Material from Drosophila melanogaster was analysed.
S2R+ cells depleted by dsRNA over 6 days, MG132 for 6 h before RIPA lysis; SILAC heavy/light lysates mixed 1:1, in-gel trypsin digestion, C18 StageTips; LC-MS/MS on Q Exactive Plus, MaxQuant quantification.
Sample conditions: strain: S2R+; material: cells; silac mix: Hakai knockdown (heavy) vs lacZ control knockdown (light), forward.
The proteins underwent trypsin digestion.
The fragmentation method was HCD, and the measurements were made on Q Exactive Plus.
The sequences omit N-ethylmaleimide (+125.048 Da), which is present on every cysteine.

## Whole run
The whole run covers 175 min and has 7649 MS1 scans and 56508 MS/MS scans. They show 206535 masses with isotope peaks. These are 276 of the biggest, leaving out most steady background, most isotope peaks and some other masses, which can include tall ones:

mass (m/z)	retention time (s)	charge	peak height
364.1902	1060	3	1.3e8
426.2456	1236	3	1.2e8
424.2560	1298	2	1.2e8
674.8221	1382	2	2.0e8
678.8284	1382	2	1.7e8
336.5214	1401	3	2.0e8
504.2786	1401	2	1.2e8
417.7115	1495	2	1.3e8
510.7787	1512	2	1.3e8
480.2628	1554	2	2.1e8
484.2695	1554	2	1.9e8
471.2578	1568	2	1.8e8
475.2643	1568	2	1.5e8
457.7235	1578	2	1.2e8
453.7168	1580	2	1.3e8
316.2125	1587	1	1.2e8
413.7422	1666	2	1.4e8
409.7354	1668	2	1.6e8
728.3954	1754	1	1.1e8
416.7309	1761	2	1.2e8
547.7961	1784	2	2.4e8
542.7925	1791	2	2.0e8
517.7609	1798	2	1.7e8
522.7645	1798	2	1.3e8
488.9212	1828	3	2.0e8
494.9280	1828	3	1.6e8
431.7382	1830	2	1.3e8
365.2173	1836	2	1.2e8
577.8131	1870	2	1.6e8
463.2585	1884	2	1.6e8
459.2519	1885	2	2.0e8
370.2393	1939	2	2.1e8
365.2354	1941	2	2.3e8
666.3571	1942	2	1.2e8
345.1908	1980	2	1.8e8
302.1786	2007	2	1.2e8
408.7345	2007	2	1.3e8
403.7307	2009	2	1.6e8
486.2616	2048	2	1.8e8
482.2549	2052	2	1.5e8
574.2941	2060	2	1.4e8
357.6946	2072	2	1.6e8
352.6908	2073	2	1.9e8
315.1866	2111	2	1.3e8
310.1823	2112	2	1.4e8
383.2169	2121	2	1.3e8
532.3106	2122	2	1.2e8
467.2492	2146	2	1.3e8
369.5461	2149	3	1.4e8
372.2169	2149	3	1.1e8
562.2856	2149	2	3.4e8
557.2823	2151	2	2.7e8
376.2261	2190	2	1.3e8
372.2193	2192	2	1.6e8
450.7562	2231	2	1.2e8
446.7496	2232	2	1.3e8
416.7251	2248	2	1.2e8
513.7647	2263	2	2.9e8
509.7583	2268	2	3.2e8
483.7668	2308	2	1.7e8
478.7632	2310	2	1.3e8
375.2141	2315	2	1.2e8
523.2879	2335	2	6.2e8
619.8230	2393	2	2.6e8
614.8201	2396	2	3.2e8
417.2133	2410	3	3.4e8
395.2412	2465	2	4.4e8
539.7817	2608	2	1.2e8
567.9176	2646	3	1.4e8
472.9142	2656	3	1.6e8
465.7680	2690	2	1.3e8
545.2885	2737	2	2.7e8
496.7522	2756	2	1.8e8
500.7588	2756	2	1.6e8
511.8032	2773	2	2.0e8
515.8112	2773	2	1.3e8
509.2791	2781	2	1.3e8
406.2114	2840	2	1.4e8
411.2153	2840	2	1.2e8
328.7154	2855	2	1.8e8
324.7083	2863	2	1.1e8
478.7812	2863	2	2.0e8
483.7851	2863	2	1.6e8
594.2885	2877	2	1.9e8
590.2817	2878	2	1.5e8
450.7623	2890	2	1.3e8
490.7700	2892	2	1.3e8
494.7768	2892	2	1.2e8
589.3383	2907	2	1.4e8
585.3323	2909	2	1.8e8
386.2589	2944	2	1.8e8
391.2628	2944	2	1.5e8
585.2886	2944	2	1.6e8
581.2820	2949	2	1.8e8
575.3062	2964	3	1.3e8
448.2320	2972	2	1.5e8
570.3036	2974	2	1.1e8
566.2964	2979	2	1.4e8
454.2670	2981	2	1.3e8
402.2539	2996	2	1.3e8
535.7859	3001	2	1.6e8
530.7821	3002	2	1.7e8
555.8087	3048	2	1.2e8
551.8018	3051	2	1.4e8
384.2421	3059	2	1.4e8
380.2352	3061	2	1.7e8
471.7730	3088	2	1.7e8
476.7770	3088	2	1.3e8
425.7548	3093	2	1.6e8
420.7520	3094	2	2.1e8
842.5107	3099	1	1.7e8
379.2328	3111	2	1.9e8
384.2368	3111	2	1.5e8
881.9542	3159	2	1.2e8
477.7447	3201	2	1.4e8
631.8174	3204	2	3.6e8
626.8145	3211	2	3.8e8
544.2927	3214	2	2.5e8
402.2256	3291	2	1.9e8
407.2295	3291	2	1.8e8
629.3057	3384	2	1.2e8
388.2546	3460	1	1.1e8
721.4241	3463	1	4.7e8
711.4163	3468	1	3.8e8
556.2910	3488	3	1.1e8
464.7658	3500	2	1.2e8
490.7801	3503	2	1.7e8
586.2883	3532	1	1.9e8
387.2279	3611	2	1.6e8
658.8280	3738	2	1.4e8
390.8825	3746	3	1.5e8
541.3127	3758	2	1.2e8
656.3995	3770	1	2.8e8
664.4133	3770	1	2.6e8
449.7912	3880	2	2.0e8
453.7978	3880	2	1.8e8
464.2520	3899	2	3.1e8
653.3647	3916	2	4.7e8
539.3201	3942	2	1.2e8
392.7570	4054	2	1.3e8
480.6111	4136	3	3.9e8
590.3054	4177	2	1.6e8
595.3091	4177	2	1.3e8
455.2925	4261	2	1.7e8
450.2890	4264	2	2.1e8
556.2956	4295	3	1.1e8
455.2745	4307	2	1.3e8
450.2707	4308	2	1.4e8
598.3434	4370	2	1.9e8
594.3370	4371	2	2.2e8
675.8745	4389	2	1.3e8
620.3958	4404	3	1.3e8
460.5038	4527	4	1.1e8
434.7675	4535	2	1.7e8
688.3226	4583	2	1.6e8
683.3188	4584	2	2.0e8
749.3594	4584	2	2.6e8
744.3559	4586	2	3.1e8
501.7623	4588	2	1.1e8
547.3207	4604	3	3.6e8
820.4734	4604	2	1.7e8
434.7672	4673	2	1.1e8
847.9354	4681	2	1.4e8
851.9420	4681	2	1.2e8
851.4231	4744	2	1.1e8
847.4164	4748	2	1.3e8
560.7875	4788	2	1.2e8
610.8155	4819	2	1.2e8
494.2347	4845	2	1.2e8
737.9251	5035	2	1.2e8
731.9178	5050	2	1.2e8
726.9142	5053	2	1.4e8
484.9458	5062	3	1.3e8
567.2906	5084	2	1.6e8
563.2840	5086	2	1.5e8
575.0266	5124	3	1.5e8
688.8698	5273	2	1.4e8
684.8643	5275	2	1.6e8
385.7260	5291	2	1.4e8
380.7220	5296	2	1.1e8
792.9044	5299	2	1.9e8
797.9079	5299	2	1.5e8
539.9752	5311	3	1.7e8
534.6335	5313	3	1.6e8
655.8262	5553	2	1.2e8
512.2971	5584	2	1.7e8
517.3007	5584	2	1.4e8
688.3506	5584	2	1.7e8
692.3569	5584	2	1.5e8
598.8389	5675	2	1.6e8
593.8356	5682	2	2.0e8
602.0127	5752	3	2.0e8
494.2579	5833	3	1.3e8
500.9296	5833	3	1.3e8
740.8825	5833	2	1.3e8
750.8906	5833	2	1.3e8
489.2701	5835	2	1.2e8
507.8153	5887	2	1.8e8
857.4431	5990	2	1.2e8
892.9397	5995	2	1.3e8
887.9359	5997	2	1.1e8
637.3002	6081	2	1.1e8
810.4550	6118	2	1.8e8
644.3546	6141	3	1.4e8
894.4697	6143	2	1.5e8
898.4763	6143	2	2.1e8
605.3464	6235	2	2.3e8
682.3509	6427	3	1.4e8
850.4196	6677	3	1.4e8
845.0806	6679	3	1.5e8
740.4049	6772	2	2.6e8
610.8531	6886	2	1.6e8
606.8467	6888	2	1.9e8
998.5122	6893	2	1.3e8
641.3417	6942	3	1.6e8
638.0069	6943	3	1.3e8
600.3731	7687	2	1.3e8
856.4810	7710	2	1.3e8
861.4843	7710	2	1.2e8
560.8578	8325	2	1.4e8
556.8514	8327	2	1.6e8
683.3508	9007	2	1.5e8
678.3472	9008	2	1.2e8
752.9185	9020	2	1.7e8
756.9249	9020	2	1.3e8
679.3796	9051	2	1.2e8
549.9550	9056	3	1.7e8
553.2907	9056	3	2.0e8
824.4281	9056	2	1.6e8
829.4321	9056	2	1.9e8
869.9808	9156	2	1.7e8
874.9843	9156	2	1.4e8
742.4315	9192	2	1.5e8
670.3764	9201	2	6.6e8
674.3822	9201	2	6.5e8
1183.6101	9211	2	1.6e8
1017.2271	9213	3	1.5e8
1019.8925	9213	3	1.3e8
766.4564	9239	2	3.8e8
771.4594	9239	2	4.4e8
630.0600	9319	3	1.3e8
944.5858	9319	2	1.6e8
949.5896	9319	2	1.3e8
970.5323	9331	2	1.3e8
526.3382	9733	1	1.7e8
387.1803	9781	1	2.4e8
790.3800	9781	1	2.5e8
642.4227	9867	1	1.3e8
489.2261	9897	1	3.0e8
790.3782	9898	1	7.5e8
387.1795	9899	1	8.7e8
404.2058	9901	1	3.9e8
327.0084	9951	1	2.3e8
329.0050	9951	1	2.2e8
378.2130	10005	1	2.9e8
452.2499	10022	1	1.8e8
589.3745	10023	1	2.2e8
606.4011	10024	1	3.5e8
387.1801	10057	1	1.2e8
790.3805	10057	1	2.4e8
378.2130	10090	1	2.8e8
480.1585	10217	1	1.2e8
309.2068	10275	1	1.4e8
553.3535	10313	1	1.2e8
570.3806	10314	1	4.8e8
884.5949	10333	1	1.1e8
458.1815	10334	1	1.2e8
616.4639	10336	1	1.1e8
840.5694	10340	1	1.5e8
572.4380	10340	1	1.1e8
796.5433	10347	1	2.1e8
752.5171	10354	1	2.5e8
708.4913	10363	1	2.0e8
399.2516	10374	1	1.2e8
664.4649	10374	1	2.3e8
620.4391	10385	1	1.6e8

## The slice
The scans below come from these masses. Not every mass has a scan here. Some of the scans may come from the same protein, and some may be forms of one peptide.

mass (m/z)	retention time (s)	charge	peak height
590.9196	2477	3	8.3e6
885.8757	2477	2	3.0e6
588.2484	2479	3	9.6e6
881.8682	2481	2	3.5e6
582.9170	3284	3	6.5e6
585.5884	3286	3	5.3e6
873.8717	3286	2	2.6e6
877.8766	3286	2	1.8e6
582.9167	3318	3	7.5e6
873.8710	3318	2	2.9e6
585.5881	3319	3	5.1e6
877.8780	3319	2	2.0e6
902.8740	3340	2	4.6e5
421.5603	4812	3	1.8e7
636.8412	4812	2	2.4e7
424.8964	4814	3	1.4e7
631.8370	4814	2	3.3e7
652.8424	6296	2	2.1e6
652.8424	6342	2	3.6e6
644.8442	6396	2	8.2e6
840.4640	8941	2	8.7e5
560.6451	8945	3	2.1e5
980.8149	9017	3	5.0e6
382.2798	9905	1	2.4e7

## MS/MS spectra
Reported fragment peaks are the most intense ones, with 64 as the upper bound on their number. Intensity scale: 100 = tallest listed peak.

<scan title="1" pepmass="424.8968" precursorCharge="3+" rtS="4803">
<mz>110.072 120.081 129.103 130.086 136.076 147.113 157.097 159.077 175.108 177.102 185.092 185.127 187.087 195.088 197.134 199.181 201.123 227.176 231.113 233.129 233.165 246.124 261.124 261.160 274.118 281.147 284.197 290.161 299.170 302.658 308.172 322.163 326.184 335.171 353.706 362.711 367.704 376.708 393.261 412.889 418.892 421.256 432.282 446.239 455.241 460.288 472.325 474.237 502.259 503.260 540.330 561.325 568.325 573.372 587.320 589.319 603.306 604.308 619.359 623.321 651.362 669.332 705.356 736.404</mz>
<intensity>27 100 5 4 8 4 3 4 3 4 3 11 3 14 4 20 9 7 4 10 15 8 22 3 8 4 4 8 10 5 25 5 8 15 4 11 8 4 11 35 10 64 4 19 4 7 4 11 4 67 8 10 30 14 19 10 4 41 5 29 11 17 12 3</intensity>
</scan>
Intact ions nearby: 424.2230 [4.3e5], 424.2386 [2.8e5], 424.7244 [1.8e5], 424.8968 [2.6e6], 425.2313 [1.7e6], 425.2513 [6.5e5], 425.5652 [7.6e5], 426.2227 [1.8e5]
Candidates, best first:
- HGLIFTTGFNR(+10.01), 99%
Fragment assignments: 110.07 = immonium H, 120.08 = immonium F, 159.08 = internal-TG, 185.13 = y1, 195.09 = b2, 199.18 = internal-LI-CO, 227.18 = internal-LI, 233.17 = internal-IF-CO, 261.16 = internal-IF, 284.20 = internal-GLI, 290.16 = b3-H2O, 299.17 = y2, 302.66 = y5(2+), 308.17 = b3, 326.18 = b6-H2O(2+), 376.71 = b7-H2O(2+), 393.26 = a4, 418.89 = prec-H2O(3+), 421.26 = b4, 446.24 = y3, 503.26 = y4, 540.33 = a5, 568.33 = b5, 604.31 = y5, 651.36 = b6-H2O, 705.36 = y6

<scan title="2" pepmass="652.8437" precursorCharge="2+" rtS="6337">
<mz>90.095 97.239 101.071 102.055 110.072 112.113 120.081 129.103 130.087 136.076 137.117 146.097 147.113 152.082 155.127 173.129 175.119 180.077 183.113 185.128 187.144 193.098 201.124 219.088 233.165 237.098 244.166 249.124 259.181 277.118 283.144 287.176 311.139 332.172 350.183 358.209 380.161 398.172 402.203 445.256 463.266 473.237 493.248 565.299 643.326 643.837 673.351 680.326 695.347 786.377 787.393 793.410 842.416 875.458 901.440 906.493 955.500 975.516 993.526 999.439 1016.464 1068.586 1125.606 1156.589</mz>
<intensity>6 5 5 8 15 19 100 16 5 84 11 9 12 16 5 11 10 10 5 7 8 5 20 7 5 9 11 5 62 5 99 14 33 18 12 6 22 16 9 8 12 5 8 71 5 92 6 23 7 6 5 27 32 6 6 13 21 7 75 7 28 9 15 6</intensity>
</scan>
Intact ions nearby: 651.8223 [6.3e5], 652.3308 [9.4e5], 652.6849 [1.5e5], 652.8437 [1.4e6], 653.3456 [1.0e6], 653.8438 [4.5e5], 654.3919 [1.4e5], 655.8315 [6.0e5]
Candidates, best first:
- (+42.01)-HGLIFTTGFNR, 80%
Fragment assignments: 110.07 = immonium H, 120.08 = immonium F, 152.08 = a1, 175.12 = y1, 180.08 = b1, 219.09 = b2-H2O, 237.10 = b2, 332.17 = b3-H2O, 350.18 = b3, 445.26 = b4-H2O, 463.27 = b4, 493.25 = y4, 643.84 = prec-H2O(2+), 695.35 = y6, 842.42 = y7, 955.50 = y8, 1068.59 = y9, 1125.61 = y10

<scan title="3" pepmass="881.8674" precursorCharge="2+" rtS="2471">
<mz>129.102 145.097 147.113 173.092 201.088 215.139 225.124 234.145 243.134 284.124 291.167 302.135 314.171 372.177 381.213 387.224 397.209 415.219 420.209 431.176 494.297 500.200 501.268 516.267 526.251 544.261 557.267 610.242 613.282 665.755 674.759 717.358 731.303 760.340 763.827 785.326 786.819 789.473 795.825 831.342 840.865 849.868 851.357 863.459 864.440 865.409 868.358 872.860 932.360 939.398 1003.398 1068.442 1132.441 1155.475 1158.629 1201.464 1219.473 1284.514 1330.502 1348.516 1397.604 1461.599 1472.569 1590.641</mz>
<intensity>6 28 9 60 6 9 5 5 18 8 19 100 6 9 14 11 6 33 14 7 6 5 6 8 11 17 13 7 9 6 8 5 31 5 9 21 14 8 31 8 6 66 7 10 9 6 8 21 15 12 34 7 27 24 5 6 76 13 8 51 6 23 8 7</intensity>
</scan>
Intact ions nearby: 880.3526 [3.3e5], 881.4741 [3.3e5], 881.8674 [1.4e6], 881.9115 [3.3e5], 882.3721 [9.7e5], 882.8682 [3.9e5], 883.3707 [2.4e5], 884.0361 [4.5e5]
Candidates, best first:
- TAELESEAM(+15.99)CHEGSK, 99%
Fragment assignments: 129.10 = y1-H2O, 145.10 = a2, 147.11 = y1, 173.09 = b2, 201.09 = internal-AE, 215.14 = internal-EL-CO, 225.12 = internal-EL-H2O, 234.15 = y2, 243.13 = internal-EL, 284.12 = b3-H2O, 291.17 = y3, 302.14 = b3, 314.17 = internal-AEL, 372.18 = internal-ELE, 387.22 = a4, 397.21 = b4-H2O, 415.22 = b4, 420.21 = y4, 516.27 = a5, 526.25 = b5-H2O, 544.26 = b5, 557.27 = y5, 610.24 = y10(2+), 613.28 = b6-H2O, 665.76 = y11-H2O(2+), 674.76 = y11(2+), 731.30 = y12(2+), 760.34 = b7, 763.83 = y13-CH4SO(2+), 785.33 = y6, 786.82 = y13-H2O(2+), 795.83 = y13(2+), 831.34 = y14(2+), 849.87 = prec-CH4SO(2+), 868.36 = y7-CH4SO, 872.86 = prec-H2O(2+), 932.36 = y7, 939.40 = y8-CH4SO, 1003.40 = y8, 1068.44 = y9-CH4SO, 1132.44 = y9, 1155.48 = y10-CH4SO, 1201.46 = y10-H2O, 1219.47 = y10, 1284.51 = y11-CH4SO, 1330.50 = y11-H2O, 1348.52 = y11, 1397.60 = y12-CH4SO, 1461.60 = y12, 1472.57 = b12, 1590.64 = y13

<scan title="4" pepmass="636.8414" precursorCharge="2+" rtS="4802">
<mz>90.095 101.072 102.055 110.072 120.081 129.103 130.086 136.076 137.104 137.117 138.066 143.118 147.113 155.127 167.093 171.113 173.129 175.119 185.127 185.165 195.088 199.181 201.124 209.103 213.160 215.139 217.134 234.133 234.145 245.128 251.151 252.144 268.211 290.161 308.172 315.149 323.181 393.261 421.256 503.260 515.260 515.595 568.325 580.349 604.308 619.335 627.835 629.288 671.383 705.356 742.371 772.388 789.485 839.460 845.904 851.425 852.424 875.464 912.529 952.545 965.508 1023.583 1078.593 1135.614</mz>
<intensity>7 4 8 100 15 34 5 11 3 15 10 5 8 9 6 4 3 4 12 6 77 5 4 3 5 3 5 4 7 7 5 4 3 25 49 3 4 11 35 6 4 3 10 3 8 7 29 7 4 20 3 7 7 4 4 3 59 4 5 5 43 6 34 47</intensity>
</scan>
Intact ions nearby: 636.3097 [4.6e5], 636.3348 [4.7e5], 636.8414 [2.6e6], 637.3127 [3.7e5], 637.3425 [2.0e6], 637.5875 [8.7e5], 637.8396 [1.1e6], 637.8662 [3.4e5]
Same neutral mass as scan 1, at another charge and at about the same time. Recurring here: scan 1's b2, b3, b4, b5, y1, y4, y5 and y6.
Candidates, best first:
- HGLIFTTGFNR(+10.01), 99%
Fragment assignments: 110.07 = immonium H, 120.08 = immonium F, 143.12 = internal-GL-CO, 167.09 = a2, 171.11 = internal-GL, 185.13 = y1, 195.09 = b2, 290.16 = b3-H2O, 308.17 = b3, 393.26 = a4, 421.26 = b4, 503.26 = y4, 568.33 = b5, 604.31 = y5, 627.84 = prec-H2O(2+), 705.36 = y6, 852.42 = y7, 965.51 = y8, 1078.59 = y9, 1135.61 = y10

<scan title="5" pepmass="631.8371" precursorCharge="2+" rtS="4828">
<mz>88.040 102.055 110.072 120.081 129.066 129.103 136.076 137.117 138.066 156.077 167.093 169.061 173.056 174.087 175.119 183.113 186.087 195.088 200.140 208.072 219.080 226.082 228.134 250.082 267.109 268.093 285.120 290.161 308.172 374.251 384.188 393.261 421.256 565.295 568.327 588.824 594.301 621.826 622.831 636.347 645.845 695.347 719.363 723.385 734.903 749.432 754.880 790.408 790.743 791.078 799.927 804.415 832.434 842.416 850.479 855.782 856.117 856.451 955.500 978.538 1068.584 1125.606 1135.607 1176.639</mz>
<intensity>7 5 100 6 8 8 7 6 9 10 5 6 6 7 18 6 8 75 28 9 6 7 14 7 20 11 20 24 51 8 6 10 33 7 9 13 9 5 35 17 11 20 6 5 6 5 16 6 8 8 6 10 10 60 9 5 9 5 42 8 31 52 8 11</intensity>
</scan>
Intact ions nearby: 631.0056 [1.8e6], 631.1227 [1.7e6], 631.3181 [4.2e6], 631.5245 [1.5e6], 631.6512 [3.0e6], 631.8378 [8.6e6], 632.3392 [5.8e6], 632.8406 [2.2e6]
Compared with scan 4, this peptide measures about 10.01 Da lighter. The peaks in common include that scan's b2, b3, b4 and b5. Moved by the same mass: that scan's y1 to 175.12, y5 to 594.30, y6 to 695.35, y7 to 842.42, y8 to 955.50.
Candidates, best first:
- HGLIFTTGFNR, 99%
Fragment assignments: 110.07 = immonium H, 120.08 = immonium F, 167.09 = a2, 175.12 = y1, 195.09 = b2, 290.16 = b3-H2O, 308.17 = b3, 393.26 = a4, 421.26 = b4, 568.33 = b5, 594.30 = y5, 622.83 = prec-H2O(2+), 695.35 = y6, 842.42 = y7, 955.50 = y8, 1068.58 = y9, 1125.61 = y10

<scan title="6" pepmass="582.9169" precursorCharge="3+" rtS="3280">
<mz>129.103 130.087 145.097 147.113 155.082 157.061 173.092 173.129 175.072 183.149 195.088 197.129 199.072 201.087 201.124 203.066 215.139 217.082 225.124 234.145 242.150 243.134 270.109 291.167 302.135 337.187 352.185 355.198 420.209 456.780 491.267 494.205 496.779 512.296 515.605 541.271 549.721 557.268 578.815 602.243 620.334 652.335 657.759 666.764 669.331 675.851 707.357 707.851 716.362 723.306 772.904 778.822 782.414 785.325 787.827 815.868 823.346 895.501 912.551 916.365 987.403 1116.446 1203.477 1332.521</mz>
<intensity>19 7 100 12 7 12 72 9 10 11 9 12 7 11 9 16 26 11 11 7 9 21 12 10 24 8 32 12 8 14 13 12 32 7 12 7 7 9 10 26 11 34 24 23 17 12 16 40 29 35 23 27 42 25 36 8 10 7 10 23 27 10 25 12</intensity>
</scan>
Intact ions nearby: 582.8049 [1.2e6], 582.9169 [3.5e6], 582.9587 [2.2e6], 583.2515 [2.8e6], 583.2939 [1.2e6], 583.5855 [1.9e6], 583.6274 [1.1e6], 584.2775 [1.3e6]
Relative to scan 3, this peptide measures about 15.99 Da lighter. Shared peaks include that scan's b2, b3, y1, y2, y3, y4, y5 and y6. Moved by the same mass, divided by the ion's charge: scan 3's y7 to 916.37, y8 to 987.40, y9 to 1116.45, y10 to 1203.48, y10(2+) to 602.24.
Candidates, best first:
- TAELESEAMCHEGSK, 99%
Fragment assignments: 129.10 = y1-H2O, 130.09 = y1-NH3, 145.10 = a2, 147.11 = y1, 155.08 = b2-H2O, 173.09 = b2, 199.07 = internal-ES-H2O, 201.09 = internal-AE, 215.14 = internal-EL-CO, 217.08 = internal-ES, 225.12 = internal-EL-H2O, 234.15 = y2, 243.13 = internal-EL, 291.17 = y3, 302.14 = b3, 420.21 = y4, 494.21 = y8(2+), 549.72 = y9-H2O(2+), 557.27 = y5, 602.24 = y10(2+), 657.76 = y11-H2O(2+), 666.76 = y11(2+), 723.31 = y12(2+), 778.82 = y13-H2O(2+), 785.33 = y6, 787.83 = y13(2+), 823.35 = y14(2+), 916.37 = y7, 987.40 = y8, 1116.45 = y9, 1203.48 = y10, 1332.52 = y11

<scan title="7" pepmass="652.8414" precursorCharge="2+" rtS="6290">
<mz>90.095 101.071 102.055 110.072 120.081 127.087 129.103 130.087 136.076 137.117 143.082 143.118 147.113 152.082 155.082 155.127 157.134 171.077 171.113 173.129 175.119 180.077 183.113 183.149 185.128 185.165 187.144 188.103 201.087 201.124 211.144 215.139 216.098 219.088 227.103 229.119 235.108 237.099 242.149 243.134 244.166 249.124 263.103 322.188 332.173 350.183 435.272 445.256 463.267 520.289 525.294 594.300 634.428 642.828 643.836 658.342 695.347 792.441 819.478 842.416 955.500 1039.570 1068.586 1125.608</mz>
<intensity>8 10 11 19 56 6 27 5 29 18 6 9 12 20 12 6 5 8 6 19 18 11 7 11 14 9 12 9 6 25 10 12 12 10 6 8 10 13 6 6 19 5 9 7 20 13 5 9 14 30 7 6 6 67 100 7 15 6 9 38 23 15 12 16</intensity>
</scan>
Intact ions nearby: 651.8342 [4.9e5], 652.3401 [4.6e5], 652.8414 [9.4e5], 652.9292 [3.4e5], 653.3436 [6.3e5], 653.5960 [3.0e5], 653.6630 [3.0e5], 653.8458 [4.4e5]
Against scan 5, the neutral mass is about 42.01 Da heavier. Shared peaks include scan 5's y1, y5, y6, y7, y8, y9 and y10. Moved by the same mass: scan 5's b2 to 237.10, b3 to 350.18, b4 to 463.27.
Candidates, best first:
- (+42.01)-HGLIFTTGFNR, 85%
Fragment assignments: 110.07 = immonium H, 120.08 = immonium F, 143.12 = internal-GL-CO, 152.08 = a1, 171.11 = internal-GL, 175.12 = y1, 180.08 = b1, 219.09 = b2-H2O, 237.10 = b2, 249.12 = internal-FT, 322.19 = a3, 332.17 = b3-H2O, 350.18 = b3, 435.27 = a4, 445.26 = b4-H2O, 463.27 = b4, 594.30 = y5, 643.84 = prec-H2O(2+), 695.35 = y6, 842.42 = y7, 955.50 = y8, 1068.59 = y9, 1125.61 = y10

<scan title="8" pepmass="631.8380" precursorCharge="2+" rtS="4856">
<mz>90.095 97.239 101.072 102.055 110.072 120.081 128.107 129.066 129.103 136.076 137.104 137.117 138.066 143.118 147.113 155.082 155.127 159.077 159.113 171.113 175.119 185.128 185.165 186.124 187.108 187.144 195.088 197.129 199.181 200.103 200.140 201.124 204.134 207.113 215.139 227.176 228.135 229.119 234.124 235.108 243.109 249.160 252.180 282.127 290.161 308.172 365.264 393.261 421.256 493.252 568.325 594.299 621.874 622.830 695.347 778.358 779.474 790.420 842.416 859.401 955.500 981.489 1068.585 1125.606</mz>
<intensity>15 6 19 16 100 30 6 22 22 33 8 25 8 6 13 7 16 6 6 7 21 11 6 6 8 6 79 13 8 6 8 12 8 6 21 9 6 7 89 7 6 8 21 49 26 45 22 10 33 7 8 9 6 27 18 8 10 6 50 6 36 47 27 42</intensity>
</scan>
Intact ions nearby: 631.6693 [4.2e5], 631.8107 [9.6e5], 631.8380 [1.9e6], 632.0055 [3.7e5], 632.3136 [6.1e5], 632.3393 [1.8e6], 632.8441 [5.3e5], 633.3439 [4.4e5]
The same precursor as scan 5 and at about the same time. Recurring here: that scan's b5, y1, y5, y6, y7, y8, y9 and y10.
Candidates, best first:
- HGLIFTTGFNR, 99%
Fragment assignments: 110.07 = immonium H, 120.08 = immonium F, 143.12 = internal-GL-CO, 159.08 = internal-TG, 171.11 = internal-GL, 175.12 = y1, 195.09 = b2, 199.18 = internal-LI-CO, 227.18 = internal-LI, 290.16 = b3-H2O, 308.17 = b3, 393.26 = a4, 421.26 = b4, 493.25 = y4, 568.33 = b5, 594.30 = y5, 622.83 = prec-H2O(2+), 695.35 = y6, 842.42 = y7, 955.50 = y8, 1068.59 = y9, 1125.61 = y10

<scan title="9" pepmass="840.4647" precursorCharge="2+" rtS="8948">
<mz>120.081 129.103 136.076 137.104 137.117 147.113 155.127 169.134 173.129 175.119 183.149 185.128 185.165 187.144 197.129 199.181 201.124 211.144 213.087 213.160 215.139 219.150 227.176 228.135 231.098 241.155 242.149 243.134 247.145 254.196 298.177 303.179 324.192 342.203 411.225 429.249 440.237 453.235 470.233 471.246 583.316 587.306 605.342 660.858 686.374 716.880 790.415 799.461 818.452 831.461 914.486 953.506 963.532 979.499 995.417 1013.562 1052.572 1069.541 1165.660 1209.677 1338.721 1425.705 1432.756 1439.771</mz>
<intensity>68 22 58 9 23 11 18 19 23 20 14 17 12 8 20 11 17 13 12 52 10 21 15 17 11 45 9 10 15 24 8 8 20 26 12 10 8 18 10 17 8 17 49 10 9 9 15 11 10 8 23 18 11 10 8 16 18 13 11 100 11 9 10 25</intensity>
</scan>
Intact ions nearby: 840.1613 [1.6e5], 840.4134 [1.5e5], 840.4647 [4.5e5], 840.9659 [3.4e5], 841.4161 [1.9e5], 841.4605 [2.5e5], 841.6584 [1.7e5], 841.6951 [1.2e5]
Candidates, best first:
- (+26.02)-TLTEPVVDLVFHQR, 85%
Fragment assignments: 120.08 = immonium F, 169.13 = internal-PV-CO, 175.12 = y1, 187.14 = internal-LT-CO, 197.13 = internal-PV, 213.09 = internal-TE-H2O, 213.16 = a2, 215.14 = internal-LT, 219.15 = internal-VF-CO, 231.10 = internal-TE, 241.16 = b2, 247.15 = internal-VF, 303.18 = y2, 324.19 = b3-H2O, 342.20 = b3, 411.23 = internal-PVVD, 440.24 = y3, 453.24 = b4-H2O, 471.25 = b4, 587.31 = y4, 605.34 = y10(2+), 660.86 = y11-H2O(2+), 686.37 = y5, 799.46 = y6, 831.46 = prec-H2O(2+), 914.49 = y7, 1013.56 = y8, 1209.68 = y10, 1338.72 = y11, 1439.77 = y12

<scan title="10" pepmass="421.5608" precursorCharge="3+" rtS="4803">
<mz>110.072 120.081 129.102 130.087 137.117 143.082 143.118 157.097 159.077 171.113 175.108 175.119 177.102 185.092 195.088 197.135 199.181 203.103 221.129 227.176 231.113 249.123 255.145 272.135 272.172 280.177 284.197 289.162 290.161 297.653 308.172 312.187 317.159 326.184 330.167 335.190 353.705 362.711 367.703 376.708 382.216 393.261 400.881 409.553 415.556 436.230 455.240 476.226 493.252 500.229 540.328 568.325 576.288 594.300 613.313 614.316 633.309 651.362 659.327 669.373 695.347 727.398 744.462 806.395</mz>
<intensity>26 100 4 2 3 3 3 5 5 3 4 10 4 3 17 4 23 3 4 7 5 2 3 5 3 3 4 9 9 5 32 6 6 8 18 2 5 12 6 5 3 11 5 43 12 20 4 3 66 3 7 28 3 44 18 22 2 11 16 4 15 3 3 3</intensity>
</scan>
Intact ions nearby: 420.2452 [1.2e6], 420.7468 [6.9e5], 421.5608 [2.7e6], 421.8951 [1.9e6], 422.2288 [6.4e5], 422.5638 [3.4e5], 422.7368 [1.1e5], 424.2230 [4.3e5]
Same neutral mass as scan 8, in a different charge state. Recurring here: scan 8's b2, b3, b5, y1, y4, y5 and y6.
Candidates, best first:
- HGLIFTTGFNR, 99%
Fragment assignments: 110.07 = immonium H, 120.08 = immonium F, 143.12 = internal-GL-CO, 159.08 = internal-TG, 171.11 = internal-GL, 175.11 = internal-TT-CO, 175.12 = y1, 185.09 = internal-TT-H2O, 195.09 = b2, 199.18 = internal-LI-CO, 203.10 = internal-TT, 221.13 = internal-FT-CO, 227.18 = internal-LI, 231.11 = internal-FT-H2O, 249.12 = internal-FT, 272.14 = y2-NH3, 280.18 = a3, 284.20 = internal-GLI, 289.16 = y2, 290.16 = b3-H2O, 297.65 = y5(2+), 308.17 = b3, 326.18 = b6-H2O(2+), 335.19 = b6(2+), 376.71 = b7-H2O(2+), 415.56 = prec-H2O(3+), 436.23 = y3, 476.23 = y4-NH3, 493.25 = y4, 540.33 = a5, 568.33 = b5, 576.29 = y5-H2O, 594.30 = y5, 651.36 = b6-H2O, 669.37 = b6, 695.35 = y6

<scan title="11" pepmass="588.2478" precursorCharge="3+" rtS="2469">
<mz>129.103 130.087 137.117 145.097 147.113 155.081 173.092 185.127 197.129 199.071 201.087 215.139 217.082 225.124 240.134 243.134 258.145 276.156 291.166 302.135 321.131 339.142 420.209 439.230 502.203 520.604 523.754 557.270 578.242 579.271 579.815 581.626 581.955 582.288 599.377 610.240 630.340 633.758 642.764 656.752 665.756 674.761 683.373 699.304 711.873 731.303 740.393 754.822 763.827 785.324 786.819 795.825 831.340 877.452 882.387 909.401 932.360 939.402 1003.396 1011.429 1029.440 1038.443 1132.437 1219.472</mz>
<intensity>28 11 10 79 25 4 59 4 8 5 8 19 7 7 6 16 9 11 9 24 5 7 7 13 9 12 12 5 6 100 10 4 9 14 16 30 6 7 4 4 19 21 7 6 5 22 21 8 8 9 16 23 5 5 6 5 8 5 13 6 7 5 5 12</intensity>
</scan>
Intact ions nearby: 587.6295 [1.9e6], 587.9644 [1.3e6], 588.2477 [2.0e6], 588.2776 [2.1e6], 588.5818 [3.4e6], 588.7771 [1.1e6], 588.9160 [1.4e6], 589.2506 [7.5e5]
Same neutral mass as scan 3, in a different charge state and at about the same time. The peaks in common include scan 3's y8, y9, y10, y10(2+), y11(2+), y12(2+), y13(2+) and y14(2+).
Candidates, best first:
- TAELESEAM(+15.99)CHEGSK, 99%
Fragment assignments: 129.10 = y1-H2O, 130.09 = y1-NH3, 145.10 = a2, 147.11 = y1, 155.08 = b2-H2O, 173.09 = b2, 199.07 = internal-ES-H2O, 201.09 = internal-AE, 215.14 = internal-EL-CO, 217.08 = internal-ES, 225.12 = internal-EL-H2O, 243.13 = internal-EL, 291.17 = y3, 302.14 = b3, 420.21 = y4, 502.20 = y8(2+), 557.27 = y5, 578.24 = y10-CH4SO(2+), 610.24 = y10(2+), 642.76 = y11-CH4SO(2+), 665.76 = y11-H2O(2+), 674.76 = y11(2+), 699.30 = y12-CH4SO(2+), 731.30 = y12(2+), 763.83 = y13-CH4SO(2+), 785.32 = y6, 786.82 = y13-H2O(2+), 795.83 = y13(2+), 831.34 = y14(2+), 932.36 = y7, 939.40 = y8-CH4SO, 1003.40 = y8, 1132.44 = y9, 1219.47 = y10

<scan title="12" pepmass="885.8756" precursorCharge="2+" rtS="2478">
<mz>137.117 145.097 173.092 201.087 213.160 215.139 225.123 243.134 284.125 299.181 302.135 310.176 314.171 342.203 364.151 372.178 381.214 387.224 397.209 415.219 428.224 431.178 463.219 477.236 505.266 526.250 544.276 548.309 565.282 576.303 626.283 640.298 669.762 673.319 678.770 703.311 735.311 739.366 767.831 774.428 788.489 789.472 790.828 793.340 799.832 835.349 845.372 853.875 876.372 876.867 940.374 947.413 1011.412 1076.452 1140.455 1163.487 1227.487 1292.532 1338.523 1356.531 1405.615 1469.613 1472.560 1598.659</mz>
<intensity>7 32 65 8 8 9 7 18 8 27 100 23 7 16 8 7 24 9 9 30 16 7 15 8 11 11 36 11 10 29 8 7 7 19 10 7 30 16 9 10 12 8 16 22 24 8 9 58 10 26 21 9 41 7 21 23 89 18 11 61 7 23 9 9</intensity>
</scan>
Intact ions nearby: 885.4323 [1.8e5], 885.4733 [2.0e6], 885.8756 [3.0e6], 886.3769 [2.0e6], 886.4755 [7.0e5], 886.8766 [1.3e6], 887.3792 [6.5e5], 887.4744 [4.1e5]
Relative to scan 11, the neutral mass is about 8.02 Da heavier. Shared peaks include scan 11's b2 and b3. Shifted by that mass: scan 11's y3 to 299.18, y4 to 428.22, y5 to 565.28, y6 to 793.34, y7 to 940.37.
Candidates, best first:
- TAELESEAM(+15.99)CHEGSK(+8.01), 99%
Fragment assignments: 137.12 = y1-H2O, 145.10 = a2, 173.09 = b2, 201.09 = internal-AE, 215.14 = internal-EL-CO, 225.12 = internal-EL-H2O, 243.13 = internal-EL, 284.13 = b3-H2O, 299.18 = y3, 302.14 = b3, 314.17 = internal-AEL, 372.18 = internal-ELE, 387.22 = a4, 397.21 = b4-H2O, 415.22 = b4, 428.22 = y4, 526.25 = b5-H2O, 565.28 = y5, 669.76 = y11-H2O(2+), 678.77 = y11(2+), 703.31 = y12-CH4SO(2+), 735.31 = y12(2+), 767.83 = y13-CH4SO(2+), 790.83 = y13-H2O(2+), 793.34 = y6, 799.83 = y13(2+), 835.35 = y14(2+), 853.88 = prec-CH4SO(2+), 876.37 = y7-CH4SO, 876.87 = prec-H2O(2+), 940.37 = y7, 947.41 = y8-CH4SO, 1011.41 = y8, 1076.45 = y9-CH4SO, 1140.46 = y9, 1163.49 = y10-CH4SO, 1227.49 = y10, 1292.53 = y11-CH4SO, 1338.52 = y11-H2O, 1356.53 = y11, 1405.62 = y12-CH4SO, 1469.61 = y12, 1472.56 = b12, 1598.66 = y13

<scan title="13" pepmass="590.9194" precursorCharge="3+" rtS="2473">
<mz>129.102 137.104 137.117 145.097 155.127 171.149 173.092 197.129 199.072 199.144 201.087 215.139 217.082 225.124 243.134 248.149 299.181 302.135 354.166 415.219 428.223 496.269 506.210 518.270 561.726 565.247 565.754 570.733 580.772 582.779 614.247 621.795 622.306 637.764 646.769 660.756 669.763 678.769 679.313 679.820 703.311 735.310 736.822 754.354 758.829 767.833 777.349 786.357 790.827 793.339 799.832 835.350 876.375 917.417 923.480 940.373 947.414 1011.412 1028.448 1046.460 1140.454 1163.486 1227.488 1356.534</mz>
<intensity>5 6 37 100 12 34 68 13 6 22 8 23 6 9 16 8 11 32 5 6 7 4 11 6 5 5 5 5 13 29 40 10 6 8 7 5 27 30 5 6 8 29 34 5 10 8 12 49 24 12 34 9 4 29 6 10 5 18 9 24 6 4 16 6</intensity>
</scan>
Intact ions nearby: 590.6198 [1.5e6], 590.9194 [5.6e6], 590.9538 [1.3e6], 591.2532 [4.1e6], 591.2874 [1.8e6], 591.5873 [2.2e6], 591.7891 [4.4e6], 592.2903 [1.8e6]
Same neutral mass as scan 12, at another charge and at about the same time. Shared peaks include that scan's y8, y9, y10, y11, y11(2+), y12(2+), y13(2+) and y14(2+).
Candidates, best first:
- TAELESEAM(+15.99)CHEGSK(+8.01), 99%
Fragment assignments: 137.12 = y1-H2O, 145.10 = a2, 155.13 = y1, 173.09 = b2, 199.07 = internal-ES-H2O, 201.09 = internal-AE, 215.14 = internal-EL-CO, 217.08 = internal-ES, 225.12 = internal-EL-H2O, 243.13 = internal-EL, 299.18 = y3, 302.14 = b3, 415.22 = b4, 428.22 = y4, 506.21 = y8(2+), 561.73 = y9-H2O(2+), 570.73 = y9(2+), 614.25 = y10(2+), 646.77 = y11-CH4SO(2+), 669.76 = y11-H2O(2+), 678.77 = y11(2+), 703.31 = y12-CH4SO(2+), 735.31 = y12(2+), 767.83 = y13-CH4SO(2+), 790.83 = y13-H2O(2+), 793.34 = y6, 799.83 = y13(2+), 835.35 = y14(2+), 876.38 = y7-CH4SO, 940.37 = y7, 947.41 = y8-CH4SO, 1011.41 = y8, 1140.45 = y9, 1163.49 = y10-CH4SO, 1227.49 = y10, 1356.53 = y11

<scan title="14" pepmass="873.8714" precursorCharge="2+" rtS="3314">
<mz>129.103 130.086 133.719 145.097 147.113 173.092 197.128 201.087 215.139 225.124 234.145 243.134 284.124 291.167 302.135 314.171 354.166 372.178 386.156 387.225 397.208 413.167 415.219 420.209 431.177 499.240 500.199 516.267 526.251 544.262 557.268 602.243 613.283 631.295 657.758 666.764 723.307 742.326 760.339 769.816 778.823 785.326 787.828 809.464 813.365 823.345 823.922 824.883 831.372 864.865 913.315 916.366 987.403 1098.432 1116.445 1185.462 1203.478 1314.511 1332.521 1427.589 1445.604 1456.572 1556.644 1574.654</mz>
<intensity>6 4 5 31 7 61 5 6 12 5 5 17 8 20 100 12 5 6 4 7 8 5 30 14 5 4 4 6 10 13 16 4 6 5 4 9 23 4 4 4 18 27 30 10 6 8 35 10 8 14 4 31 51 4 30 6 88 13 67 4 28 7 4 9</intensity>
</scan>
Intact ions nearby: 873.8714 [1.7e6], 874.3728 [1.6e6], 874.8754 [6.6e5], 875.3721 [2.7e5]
The same neutral mass as scan 6, in a different charge state. The peaks in common include scan 6's y9, y10, y10(2+), y11, y11(2+), y12(2+), y13(2+) and y14(2+).
Candidates, best first:
- TAELESEAMCHEGSK, 99%
Fragment assignments: 129.10 = y1-H2O, 130.09 = y1-NH3, 145.10 = a2, 147.11 = y1, 173.09 = b2, 201.09 = internal-AE, 215.14 = internal-EL-CO, 225.12 = internal-EL-H2O, 234.15 = y2, 243.13 = internal-EL, 284.12 = b3-H2O, 291.17 = y3, 302.14 = b3, 314.17 = internal-AEL, 354.17 = internal-ELE-H2O, 372.18 = internal-ELE, 387.23 = a4, 397.21 = b4-H2O, 415.22 = b4, 420.21 = y4, 516.27 = a5, 526.25 = b5-H2O, 544.26 = b5, 557.27 = y5, 602.24 = y10(2+), 613.28 = b6-H2O, 631.30 = b6, 657.76 = y11-H2O(2+), 666.76 = y11(2+), 723.31 = y12(2+), 742.33 = b7-H2O, 760.34 = b7, 778.82 = y13-H2O(2+), 785.33 = y6, 787.83 = y13(2+), 813.37 = b8-H2O, 823.35 = y14(2+), 831.37 = b8, 864.87 = prec-H2O(2+), 916.37 = y7, 987.40 = y8, 1098.43 = y9-H2O, 1116.45 = y9, 1185.46 = y10-H2O, 1203.48 = y10, 1314.51 = y11-H2O, 1332.52 = y11, 1427.59 = y12-H2O, 1445.60 = y12, 1456.57 = b12, 1556.64 = y13-H2O, 1574.65 = y13

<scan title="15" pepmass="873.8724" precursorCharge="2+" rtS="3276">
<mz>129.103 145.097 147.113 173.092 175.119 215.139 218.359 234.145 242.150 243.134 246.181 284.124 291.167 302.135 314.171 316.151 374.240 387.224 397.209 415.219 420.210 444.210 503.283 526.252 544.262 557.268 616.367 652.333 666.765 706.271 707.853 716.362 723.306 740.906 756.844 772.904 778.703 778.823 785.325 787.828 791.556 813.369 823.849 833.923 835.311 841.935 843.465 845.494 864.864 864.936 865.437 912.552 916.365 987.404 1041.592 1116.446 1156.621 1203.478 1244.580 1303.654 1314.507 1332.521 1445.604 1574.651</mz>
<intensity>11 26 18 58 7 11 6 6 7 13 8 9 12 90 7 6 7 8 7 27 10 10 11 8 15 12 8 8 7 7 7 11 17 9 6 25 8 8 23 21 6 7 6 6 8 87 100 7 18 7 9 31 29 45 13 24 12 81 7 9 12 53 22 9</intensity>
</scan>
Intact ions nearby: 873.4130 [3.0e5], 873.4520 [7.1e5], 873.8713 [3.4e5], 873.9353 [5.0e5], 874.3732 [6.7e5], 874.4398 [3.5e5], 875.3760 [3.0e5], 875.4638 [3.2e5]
Same neutral mass as scan 6, at another charge and at about the same time. The peaks in common include scan 6's y7, y8, y9, y10, y11, y11(2+), y12(2+) and y13(2+).
Candidates, best first:
- TAELESEAMCHEGSK, 99%
Fragment assignments: 129.10 = y1-H2O, 145.10 = a2, 147.11 = y1, 173.09 = b2, 215.14 = internal-EL-CO, 234.15 = y2, 243.13 = internal-EL, 284.12 = b3-H2O, 291.17 = y3, 302.14 = b3, 314.17 = internal-AEL, 387.22 = a4, 397.21 = b4-H2O, 415.22 = b4, 420.21 = y4, 526.25 = b5-H2O, 544.26 = b5, 557.27 = y5, 666.77 = y11(2+), 723.31 = y12(2+), 778.82 = y13-H2O(2+), 785.33 = y6, 787.83 = y13(2+), 813.37 = b8-H2O, 864.86 = prec-H2O(2+), 916.37 = y7, 987.40 = y8, 1116.45 = y9, 1203.48 = y10, 1314.51 = y11-H2O, 1332.52 = y11, 1445.60 = y12, 1574.65 = y13

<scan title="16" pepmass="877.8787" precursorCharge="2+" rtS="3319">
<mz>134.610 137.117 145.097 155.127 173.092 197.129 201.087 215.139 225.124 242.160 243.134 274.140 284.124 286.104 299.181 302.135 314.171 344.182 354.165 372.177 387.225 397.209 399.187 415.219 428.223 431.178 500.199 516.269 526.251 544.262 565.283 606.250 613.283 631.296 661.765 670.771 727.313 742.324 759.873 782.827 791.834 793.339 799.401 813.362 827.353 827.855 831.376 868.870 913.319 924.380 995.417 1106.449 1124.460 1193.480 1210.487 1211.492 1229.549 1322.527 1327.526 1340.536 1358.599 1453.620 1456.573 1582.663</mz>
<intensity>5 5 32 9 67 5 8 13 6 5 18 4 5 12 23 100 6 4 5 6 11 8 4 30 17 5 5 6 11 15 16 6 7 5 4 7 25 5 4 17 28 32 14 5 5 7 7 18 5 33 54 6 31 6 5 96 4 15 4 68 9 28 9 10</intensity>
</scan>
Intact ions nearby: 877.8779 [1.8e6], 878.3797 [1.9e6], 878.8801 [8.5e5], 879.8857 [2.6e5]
Compared with scan 15, this peptide measures about 8.01 Da heavier. Recurring here: scan 15's b2, b3, b4 and b5. Shifted by that mass: scan 15's y1 to 155.13, y2 to 242.16, y3 to 299.18, y4 to 428.22, y5 to 565.28.
Candidates, best first:
- TAELESEAMCHEGSK(+8.01), 99%
Fragment assignments: 137.12 = y1-H2O, 145.10 = a2, 155.13 = y1, 173.09 = b2, 201.09 = internal-AE, 215.14 = internal-EL-CO, 225.12 = internal-EL-H2O, 242.16 = y2, 243.13 = internal-EL, 274.14 = a3, 284.12 = b3-H2O, 299.18 = y3, 302.14 = b3, 314.17 = internal-AEL, 354.17 = internal-ELE-H2O, 372.18 = internal-ELE, 387.23 = a4, 397.21 = b4-H2O, 415.22 = b4, 428.22 = y4, 516.27 = a5, 526.25 = b5-H2O, 544.26 = b5, 565.28 = y5, 606.25 = y10(2+), 613.28 = b6-H2O, 631.30 = b6, 661.77 = y11-H2O(2+), 670.77 = y11(2+), 727.31 = y12(2+), 742.32 = b7-H2O, 782.83 = y13-H2O(2+), 791.83 = y13(2+), 793.34 = y6, 813.36 = b8-H2O, 827.35 = y14(2+), 827.86 = y14(2+)+i, 831.38 = b8, 868.87 = prec-H2O(2+), 924.38 = y7, 995.42 = y8, 1106.45 = y9-H2O, 1124.46 = y9, 1193.48 = y10-H2O, 1211.49 = y10, 1322.53 = y11-H2O, 1327.53 = b11, 1340.54 = y11, 1453.62 = y12, 1456.57 = b12, 1582.66 = y13

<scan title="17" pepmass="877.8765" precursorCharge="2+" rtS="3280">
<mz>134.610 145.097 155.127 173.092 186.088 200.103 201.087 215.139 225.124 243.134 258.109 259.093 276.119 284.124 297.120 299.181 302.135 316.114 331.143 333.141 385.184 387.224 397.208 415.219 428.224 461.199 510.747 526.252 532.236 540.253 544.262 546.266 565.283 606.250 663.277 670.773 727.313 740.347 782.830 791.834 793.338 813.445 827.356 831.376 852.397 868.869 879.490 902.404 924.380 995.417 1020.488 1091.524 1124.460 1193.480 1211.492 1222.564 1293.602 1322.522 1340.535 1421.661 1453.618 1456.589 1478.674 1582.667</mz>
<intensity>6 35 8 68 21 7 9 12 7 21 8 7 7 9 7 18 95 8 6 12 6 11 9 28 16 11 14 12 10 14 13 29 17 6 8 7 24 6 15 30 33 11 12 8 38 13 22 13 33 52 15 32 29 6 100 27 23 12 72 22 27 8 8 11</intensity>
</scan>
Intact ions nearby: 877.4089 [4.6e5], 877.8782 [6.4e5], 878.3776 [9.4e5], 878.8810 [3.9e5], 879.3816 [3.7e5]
Same precursor as scan 16. Recurring here: scan 16's y10(2+), y11, y11(2+), y12, y12(2+), y13, y13(2+) and y14(2+).
Candidates, best first:
- TAELESEAMCHEGSK(+8.01), 99%
Fragment assignments: 145.10 = a2, 155.13 = y1, 173.09 = b2, 201.09 = internal-AE, 215.14 = internal-EL-CO, 225.12 = internal-EL-H2O, 243.13 = internal-EL, 284.12 = b3-H2O, 299.18 = y3, 302.14 = b3, 387.22 = a4, 397.21 = b4-H2O, 415.22 = b4, 428.22 = y4, 526.25 = b5-H2O, 544.26 = b5, 565.28 = y5, 606.25 = y10(2+), 670.77 = y11(2+), 727.31 = y12(2+), 782.83 = y13-H2O(2+), 791.83 = y13(2+), 793.34 = y6, 827.36 = y14(2+), 831.38 = b8, 868.87 = prec-H2O(2+), 924.38 = y7, 995.42 = y8, 1124.46 = y9, 1193.48 = y10-H2O, 1211.49 = y10, 1322.52 = y11-H2O, 1340.54 = y11, 1453.62 = y12, 1582.67 = y13

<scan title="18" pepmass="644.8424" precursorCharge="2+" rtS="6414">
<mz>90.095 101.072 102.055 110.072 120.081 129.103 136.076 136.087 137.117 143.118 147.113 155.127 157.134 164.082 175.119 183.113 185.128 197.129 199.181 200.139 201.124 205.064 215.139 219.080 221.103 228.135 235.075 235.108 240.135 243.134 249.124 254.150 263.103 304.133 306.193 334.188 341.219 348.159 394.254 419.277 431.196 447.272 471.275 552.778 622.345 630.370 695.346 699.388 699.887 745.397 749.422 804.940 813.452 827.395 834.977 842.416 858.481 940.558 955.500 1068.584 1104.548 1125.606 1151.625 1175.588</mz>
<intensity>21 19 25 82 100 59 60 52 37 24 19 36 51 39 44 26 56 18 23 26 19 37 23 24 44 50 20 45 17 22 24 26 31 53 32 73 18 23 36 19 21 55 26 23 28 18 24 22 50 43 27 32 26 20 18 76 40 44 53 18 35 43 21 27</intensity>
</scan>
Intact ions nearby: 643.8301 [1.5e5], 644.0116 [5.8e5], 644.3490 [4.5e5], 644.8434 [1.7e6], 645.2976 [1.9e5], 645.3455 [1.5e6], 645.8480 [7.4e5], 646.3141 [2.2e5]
Relative to scan 8, the neutral mass is about 26.01 Da heavier. The peaks in common include scan 8's y1, y6, y7, y8, y9 and y10. Moved by the same mass: that scan's b2 to 221.10, b3 to 334.19, b4 to 447.27.
Candidates, best first:
- (+26.02)-HGLIFTTGFNR, 90%
Fragment assignments: 110.07 = immonium H, 120.08 = immonium F, 136.09 = a1, 164.08 = b1, 175.12 = y1, 221.10 = b2, 306.19 = a3, 334.19 = b3, 419.28 = a4, 447.27 = b4, 695.35 = y6, 842.42 = y7, 955.50 = y8, 1068.58 = y9, 1125.61 = y10

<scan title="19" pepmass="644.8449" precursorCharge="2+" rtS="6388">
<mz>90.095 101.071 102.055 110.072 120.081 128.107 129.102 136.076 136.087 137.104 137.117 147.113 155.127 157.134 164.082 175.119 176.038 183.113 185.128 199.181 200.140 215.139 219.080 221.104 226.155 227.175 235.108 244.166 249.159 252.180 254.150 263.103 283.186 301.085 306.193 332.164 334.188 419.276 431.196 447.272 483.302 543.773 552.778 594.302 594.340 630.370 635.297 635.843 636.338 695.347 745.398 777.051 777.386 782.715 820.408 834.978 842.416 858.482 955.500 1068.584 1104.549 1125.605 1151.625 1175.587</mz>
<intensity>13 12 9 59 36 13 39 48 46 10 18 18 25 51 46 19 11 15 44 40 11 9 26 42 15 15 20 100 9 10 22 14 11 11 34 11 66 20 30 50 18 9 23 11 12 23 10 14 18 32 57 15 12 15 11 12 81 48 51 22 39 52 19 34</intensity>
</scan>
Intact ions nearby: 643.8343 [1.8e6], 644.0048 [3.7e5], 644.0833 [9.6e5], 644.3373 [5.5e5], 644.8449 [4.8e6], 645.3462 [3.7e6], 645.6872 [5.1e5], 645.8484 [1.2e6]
Same precursor as scan 18 and at about the same time. The peaks in common include that scan's b3, b4, y1, y6, y7, y8, y9 and y10.
Candidates, best first:
- (+26.02)-HGLIFTTGFNR, 85%
Fragment assignments: 110.07 = immonium H, 120.08 = immonium F, 136.09 = a1, 164.08 = b1, 175.12 = y1, 221.10 = b2, 306.19 = a3, 334.19 = b3, 419.28 = a4, 447.27 = b4, 594.30 = y5, 594.34 = b5, 635.84 = prec-H2O(2+), 695.35 = y6, 842.42 = y7, 955.50 = y8, 1068.58 = y9, 1125.61 = y10

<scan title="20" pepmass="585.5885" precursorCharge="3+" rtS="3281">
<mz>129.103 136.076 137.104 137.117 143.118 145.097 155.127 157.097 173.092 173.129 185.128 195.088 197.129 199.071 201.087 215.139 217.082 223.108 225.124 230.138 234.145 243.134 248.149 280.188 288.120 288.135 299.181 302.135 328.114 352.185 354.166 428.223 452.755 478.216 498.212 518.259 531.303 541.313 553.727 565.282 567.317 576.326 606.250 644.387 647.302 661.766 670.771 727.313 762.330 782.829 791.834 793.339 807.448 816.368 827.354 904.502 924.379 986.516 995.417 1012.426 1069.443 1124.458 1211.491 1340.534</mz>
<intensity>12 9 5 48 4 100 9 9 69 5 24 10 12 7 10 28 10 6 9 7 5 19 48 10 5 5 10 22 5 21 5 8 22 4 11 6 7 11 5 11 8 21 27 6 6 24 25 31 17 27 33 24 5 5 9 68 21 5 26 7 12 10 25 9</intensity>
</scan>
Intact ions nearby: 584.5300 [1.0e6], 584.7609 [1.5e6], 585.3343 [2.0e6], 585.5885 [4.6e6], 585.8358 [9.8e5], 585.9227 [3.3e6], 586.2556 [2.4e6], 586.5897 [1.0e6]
Same neutral mass as scan 16, in a different charge state. Shared peaks include that scan's y9, y10, y10(2+), y11, y11(2+), y12(2+), y13(2+) and y14(2+).
Candidates, best first:
- TAELESEAMCHEGSK(+8.01), 99%
Fragment assignments: 137.12 = y1-H2O, 145.10 = a2, 155.13 = y1, 173.09 = b2, 199.07 = internal-ES-H2O, 201.09 = internal-AE, 215.14 = internal-EL-CO, 217.08 = internal-ES, 225.12 = internal-EL-H2O, 243.13 = internal-EL, 288.12 = internal-SEA, 299.18 = y3, 302.14 = b3, 428.22 = y4, 498.21 = y8(2+), 553.73 = y9-H2O(2+), 565.28 = y5, 606.25 = y10(2+), 661.77 = y11-H2O(2+), 670.77 = y11(2+), 727.31 = y12(2+), 782.83 = y13-H2O(2+), 791.83 = y13(2+), 793.34 = y6, 827.35 = y14(2+), 924.38 = y7, 995.42 = y8, 1124.46 = y9, 1211.49 = y10, 1340.53 = y11

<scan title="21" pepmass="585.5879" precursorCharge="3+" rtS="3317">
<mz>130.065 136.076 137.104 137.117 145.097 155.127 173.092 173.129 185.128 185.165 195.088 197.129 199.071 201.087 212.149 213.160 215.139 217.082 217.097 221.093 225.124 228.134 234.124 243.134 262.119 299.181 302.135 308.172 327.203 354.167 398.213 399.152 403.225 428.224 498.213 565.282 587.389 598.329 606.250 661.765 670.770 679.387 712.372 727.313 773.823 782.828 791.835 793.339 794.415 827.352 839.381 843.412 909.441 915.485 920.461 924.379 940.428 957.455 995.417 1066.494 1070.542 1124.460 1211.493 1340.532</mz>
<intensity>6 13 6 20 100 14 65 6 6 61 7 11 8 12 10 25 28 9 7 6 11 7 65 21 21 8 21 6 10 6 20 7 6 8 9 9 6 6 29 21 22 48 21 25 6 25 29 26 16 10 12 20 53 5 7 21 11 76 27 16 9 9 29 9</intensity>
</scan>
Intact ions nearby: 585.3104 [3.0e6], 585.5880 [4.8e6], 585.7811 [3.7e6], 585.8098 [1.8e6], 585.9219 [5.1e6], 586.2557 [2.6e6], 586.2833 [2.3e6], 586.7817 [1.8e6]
Same neutral mass as scan 16, at another charge and at about the same time. Shared peaks include scan 16's y9, y10, y10(2+), y11, y11(2+), y12(2+), y13(2+) and y14(2+).
Candidates, best first:
- TAELESEAMCHEGSK(+8.01), 99%
Fragment assignments: 137.12 = y1-H2O, 145.10 = a2, 155.13 = y1, 173.09 = b2, 199.07 = internal-ES-H2O, 201.09 = internal-AE, 215.14 = internal-EL-CO, 217.08 = internal-ES, 225.12 = internal-EL-H2O, 243.13 = internal-EL, 299.18 = y3, 302.14 = b3, 428.22 = y4, 498.21 = y8(2+), 565.28 = y5, 606.25 = y10(2+), 661.77 = y11-H2O(2+), 670.77 = y11(2+), 727.31 = y12(2+), 782.83 = y13-H2O(2+), 791.84 = y13(2+), 793.34 = y6, 827.35 = y14(2+), 924.38 = y7, 995.42 = y8, 1124.46 = y9, 1211.49 = y10, 1340.53 = y11

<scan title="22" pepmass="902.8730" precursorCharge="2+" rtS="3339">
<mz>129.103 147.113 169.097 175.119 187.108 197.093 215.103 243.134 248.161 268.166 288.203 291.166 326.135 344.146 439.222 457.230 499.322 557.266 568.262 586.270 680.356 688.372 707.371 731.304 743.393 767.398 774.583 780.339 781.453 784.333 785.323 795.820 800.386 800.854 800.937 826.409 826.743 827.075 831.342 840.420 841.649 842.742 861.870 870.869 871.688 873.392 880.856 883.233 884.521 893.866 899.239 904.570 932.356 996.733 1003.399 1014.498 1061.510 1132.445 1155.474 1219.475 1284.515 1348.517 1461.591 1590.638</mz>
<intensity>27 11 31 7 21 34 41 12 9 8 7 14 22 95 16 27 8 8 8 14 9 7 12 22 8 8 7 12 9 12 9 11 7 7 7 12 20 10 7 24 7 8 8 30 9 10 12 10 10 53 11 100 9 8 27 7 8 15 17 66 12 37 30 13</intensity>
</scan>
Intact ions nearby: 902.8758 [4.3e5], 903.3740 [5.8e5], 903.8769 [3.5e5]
Compared with scan 11, this peptide measures about 42.01 Da heavier. Shared peaks include that scan's y6, y7, y8, y9, y10, y12(2+), y13(2+) and y14(2+). Moved by the same mass: scan 11's b2 to 215.10, b3 to 344.15.
Candidates, best first:
- (+42.01)-TAELESEAM(+15.99)CHEGSK, 55%
Fragment assignments: 129.10 = y1-H2O, 147.11 = y1, 187.11 = a2, 197.09 = b2-H2O, 215.10 = b2, 243.13 = internal-EL, 291.17 = y3, 326.14 = b3-H2O, 344.15 = b3, 439.22 = b4-H2O, 457.23 = b4, 557.27 = y5, 568.26 = b5-H2O, 586.27 = b5, 731.30 = y12(2+), 784.33 = b7-H2O, 785.32 = y6, 795.82 = y13(2+), 831.34 = y14(2+), 870.87 = prec-CH4SO(2+), 873.39 = b8, 893.87 = prec-H2O(2+), 932.36 = y7, 1003.40 = y8, 1132.45 = y9, 1155.47 = y10-CH4SO, 1219.48 = y10, 1284.52 = y11-CH4SO, 1348.52 = y11, 1461.59 = y12, 1590.64 = y13

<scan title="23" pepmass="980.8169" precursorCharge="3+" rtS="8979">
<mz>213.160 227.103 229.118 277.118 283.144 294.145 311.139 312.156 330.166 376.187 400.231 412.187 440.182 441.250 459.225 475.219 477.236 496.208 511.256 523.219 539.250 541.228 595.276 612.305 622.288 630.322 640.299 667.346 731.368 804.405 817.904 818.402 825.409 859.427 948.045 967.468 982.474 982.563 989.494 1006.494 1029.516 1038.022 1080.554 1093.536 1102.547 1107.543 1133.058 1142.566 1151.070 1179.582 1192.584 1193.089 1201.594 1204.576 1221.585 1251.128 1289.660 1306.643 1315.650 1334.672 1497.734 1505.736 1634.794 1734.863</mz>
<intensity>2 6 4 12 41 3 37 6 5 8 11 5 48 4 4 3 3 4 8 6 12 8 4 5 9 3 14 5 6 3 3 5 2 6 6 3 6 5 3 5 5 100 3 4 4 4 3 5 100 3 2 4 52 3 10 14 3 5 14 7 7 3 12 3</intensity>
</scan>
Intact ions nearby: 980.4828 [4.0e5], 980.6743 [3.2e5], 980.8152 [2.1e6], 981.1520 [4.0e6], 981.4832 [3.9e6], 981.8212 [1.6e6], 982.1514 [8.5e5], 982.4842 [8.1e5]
Candidates, best first:
- YFEVTPEPPFVHYINTFQTTEPQR, 99%
Fragment assignments: 227.10 = internal-PE, 229.12 = internal-EV, 277.12 = internal-FE, 283.14 = a2, 311.14 = b2, 312.16 = internal-EVT-H2O, 330.17 = internal-EVT, 376.19 = internal-FEV, 400.23 = y3, 412.19 = a3, 440.18 = b3, 441.25 = internal-PPFV, 477.24 = internal-FEVT, 511.26 = a4, 539.25 = b4, 612.31 = y5-H2O, 622.29 = b5-H2O, 630.32 = y5, 640.30 = b5, 667.35 = internal-PEPPFV, 731.37 = y6, 817.90 = y13(2+), 818.40 = y13(2+)+i, 859.43 = y7, 989.49 = y16(2+), 1006.49 = y8, 1029.52 = y17-NH3(2+), 1038.02 = y17(2+), 1093.54 = y18-H2O(2+), 1102.55 = y18(2+), 1107.54 = y9, 1142.57 = y19-NH3(2+), 1151.07 = y19(2+), 1192.58 = y20-H2O(2+), 1193.09 = y20-NH3(2+), 1201.59 = y20(2+), 1221.59 = y10, 1251.13 = y21(2+), 1306.64 = b11, 1315.65 = y22(2+), 1334.67 = y11, 1497.73 = y12, 1634.79 = y13

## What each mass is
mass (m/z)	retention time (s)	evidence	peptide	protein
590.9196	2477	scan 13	TAELESEAM(+15.99)CHEGSK(+8.01)	coro
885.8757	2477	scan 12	TAELESEAM(+15.99)CHEGSK(+8.01)	coro
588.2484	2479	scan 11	TAELESEAM(+15.99)CHEGSK	coro
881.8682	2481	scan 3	TAELESEAM(+15.99)CHEGSK	coro
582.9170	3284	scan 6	TAELESEAMCHEGSK	coro
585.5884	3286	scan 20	TAELESEAMCHEGSK(+8.01)	coro
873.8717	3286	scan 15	TAELESEAMCHEGSK	coro
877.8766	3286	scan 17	TAELESEAMCHEGSK(+8.01)	coro
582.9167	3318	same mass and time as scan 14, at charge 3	TAELESEAMCHEGSK	coro
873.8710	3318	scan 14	TAELESEAMCHEGSK	coro
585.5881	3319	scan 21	TAELESEAMCHEGSK(+8.01)	coro
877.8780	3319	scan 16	TAELESEAMCHEGSK(+8.01)	coro
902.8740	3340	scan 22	(+42.01)-TAELESEAM(+15.99)CHEGSK (uncertain)	coro, if the peptide is right
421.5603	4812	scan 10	HGLIFTTGFNR	coro
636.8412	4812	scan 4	HGLIFTTGFNR(+10.01)	coro
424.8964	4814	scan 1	HGLIFTTGFNR(+10.01)	coro
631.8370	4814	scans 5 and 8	HGLIFTTGFNR	coro
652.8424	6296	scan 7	(+42.01)-HGLIFTTGFNR	coro
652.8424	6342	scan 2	(+42.01)-HGLIFTTGFNR (uncertain)	coro, if the peptide is right
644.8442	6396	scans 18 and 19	(+26.02)-HGLIFTTGFNR	coro
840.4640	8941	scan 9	(+26.02)-TLTEPVVDLVFHQR	coro
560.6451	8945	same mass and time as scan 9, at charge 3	(+26.02)-TLTEPVVDLVFHQR	coro
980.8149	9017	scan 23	YFEVTPEPPFVHYINTFQTTEPQR	coro
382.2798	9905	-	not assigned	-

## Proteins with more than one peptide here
- Scans 1, 3, 4, 5, 6, 7, 8, 9, 10, 11, 12, 13, 14, 15, 16, 17, 18, 19, 20, 21 and 23: 4 peptides of Coronin (coro, A0A0B4KEJ7). These scans cover residues 119-132, 205-219, 228-238 and 291-314 of its 535 residues. Scans 2 and 22 may belong here too.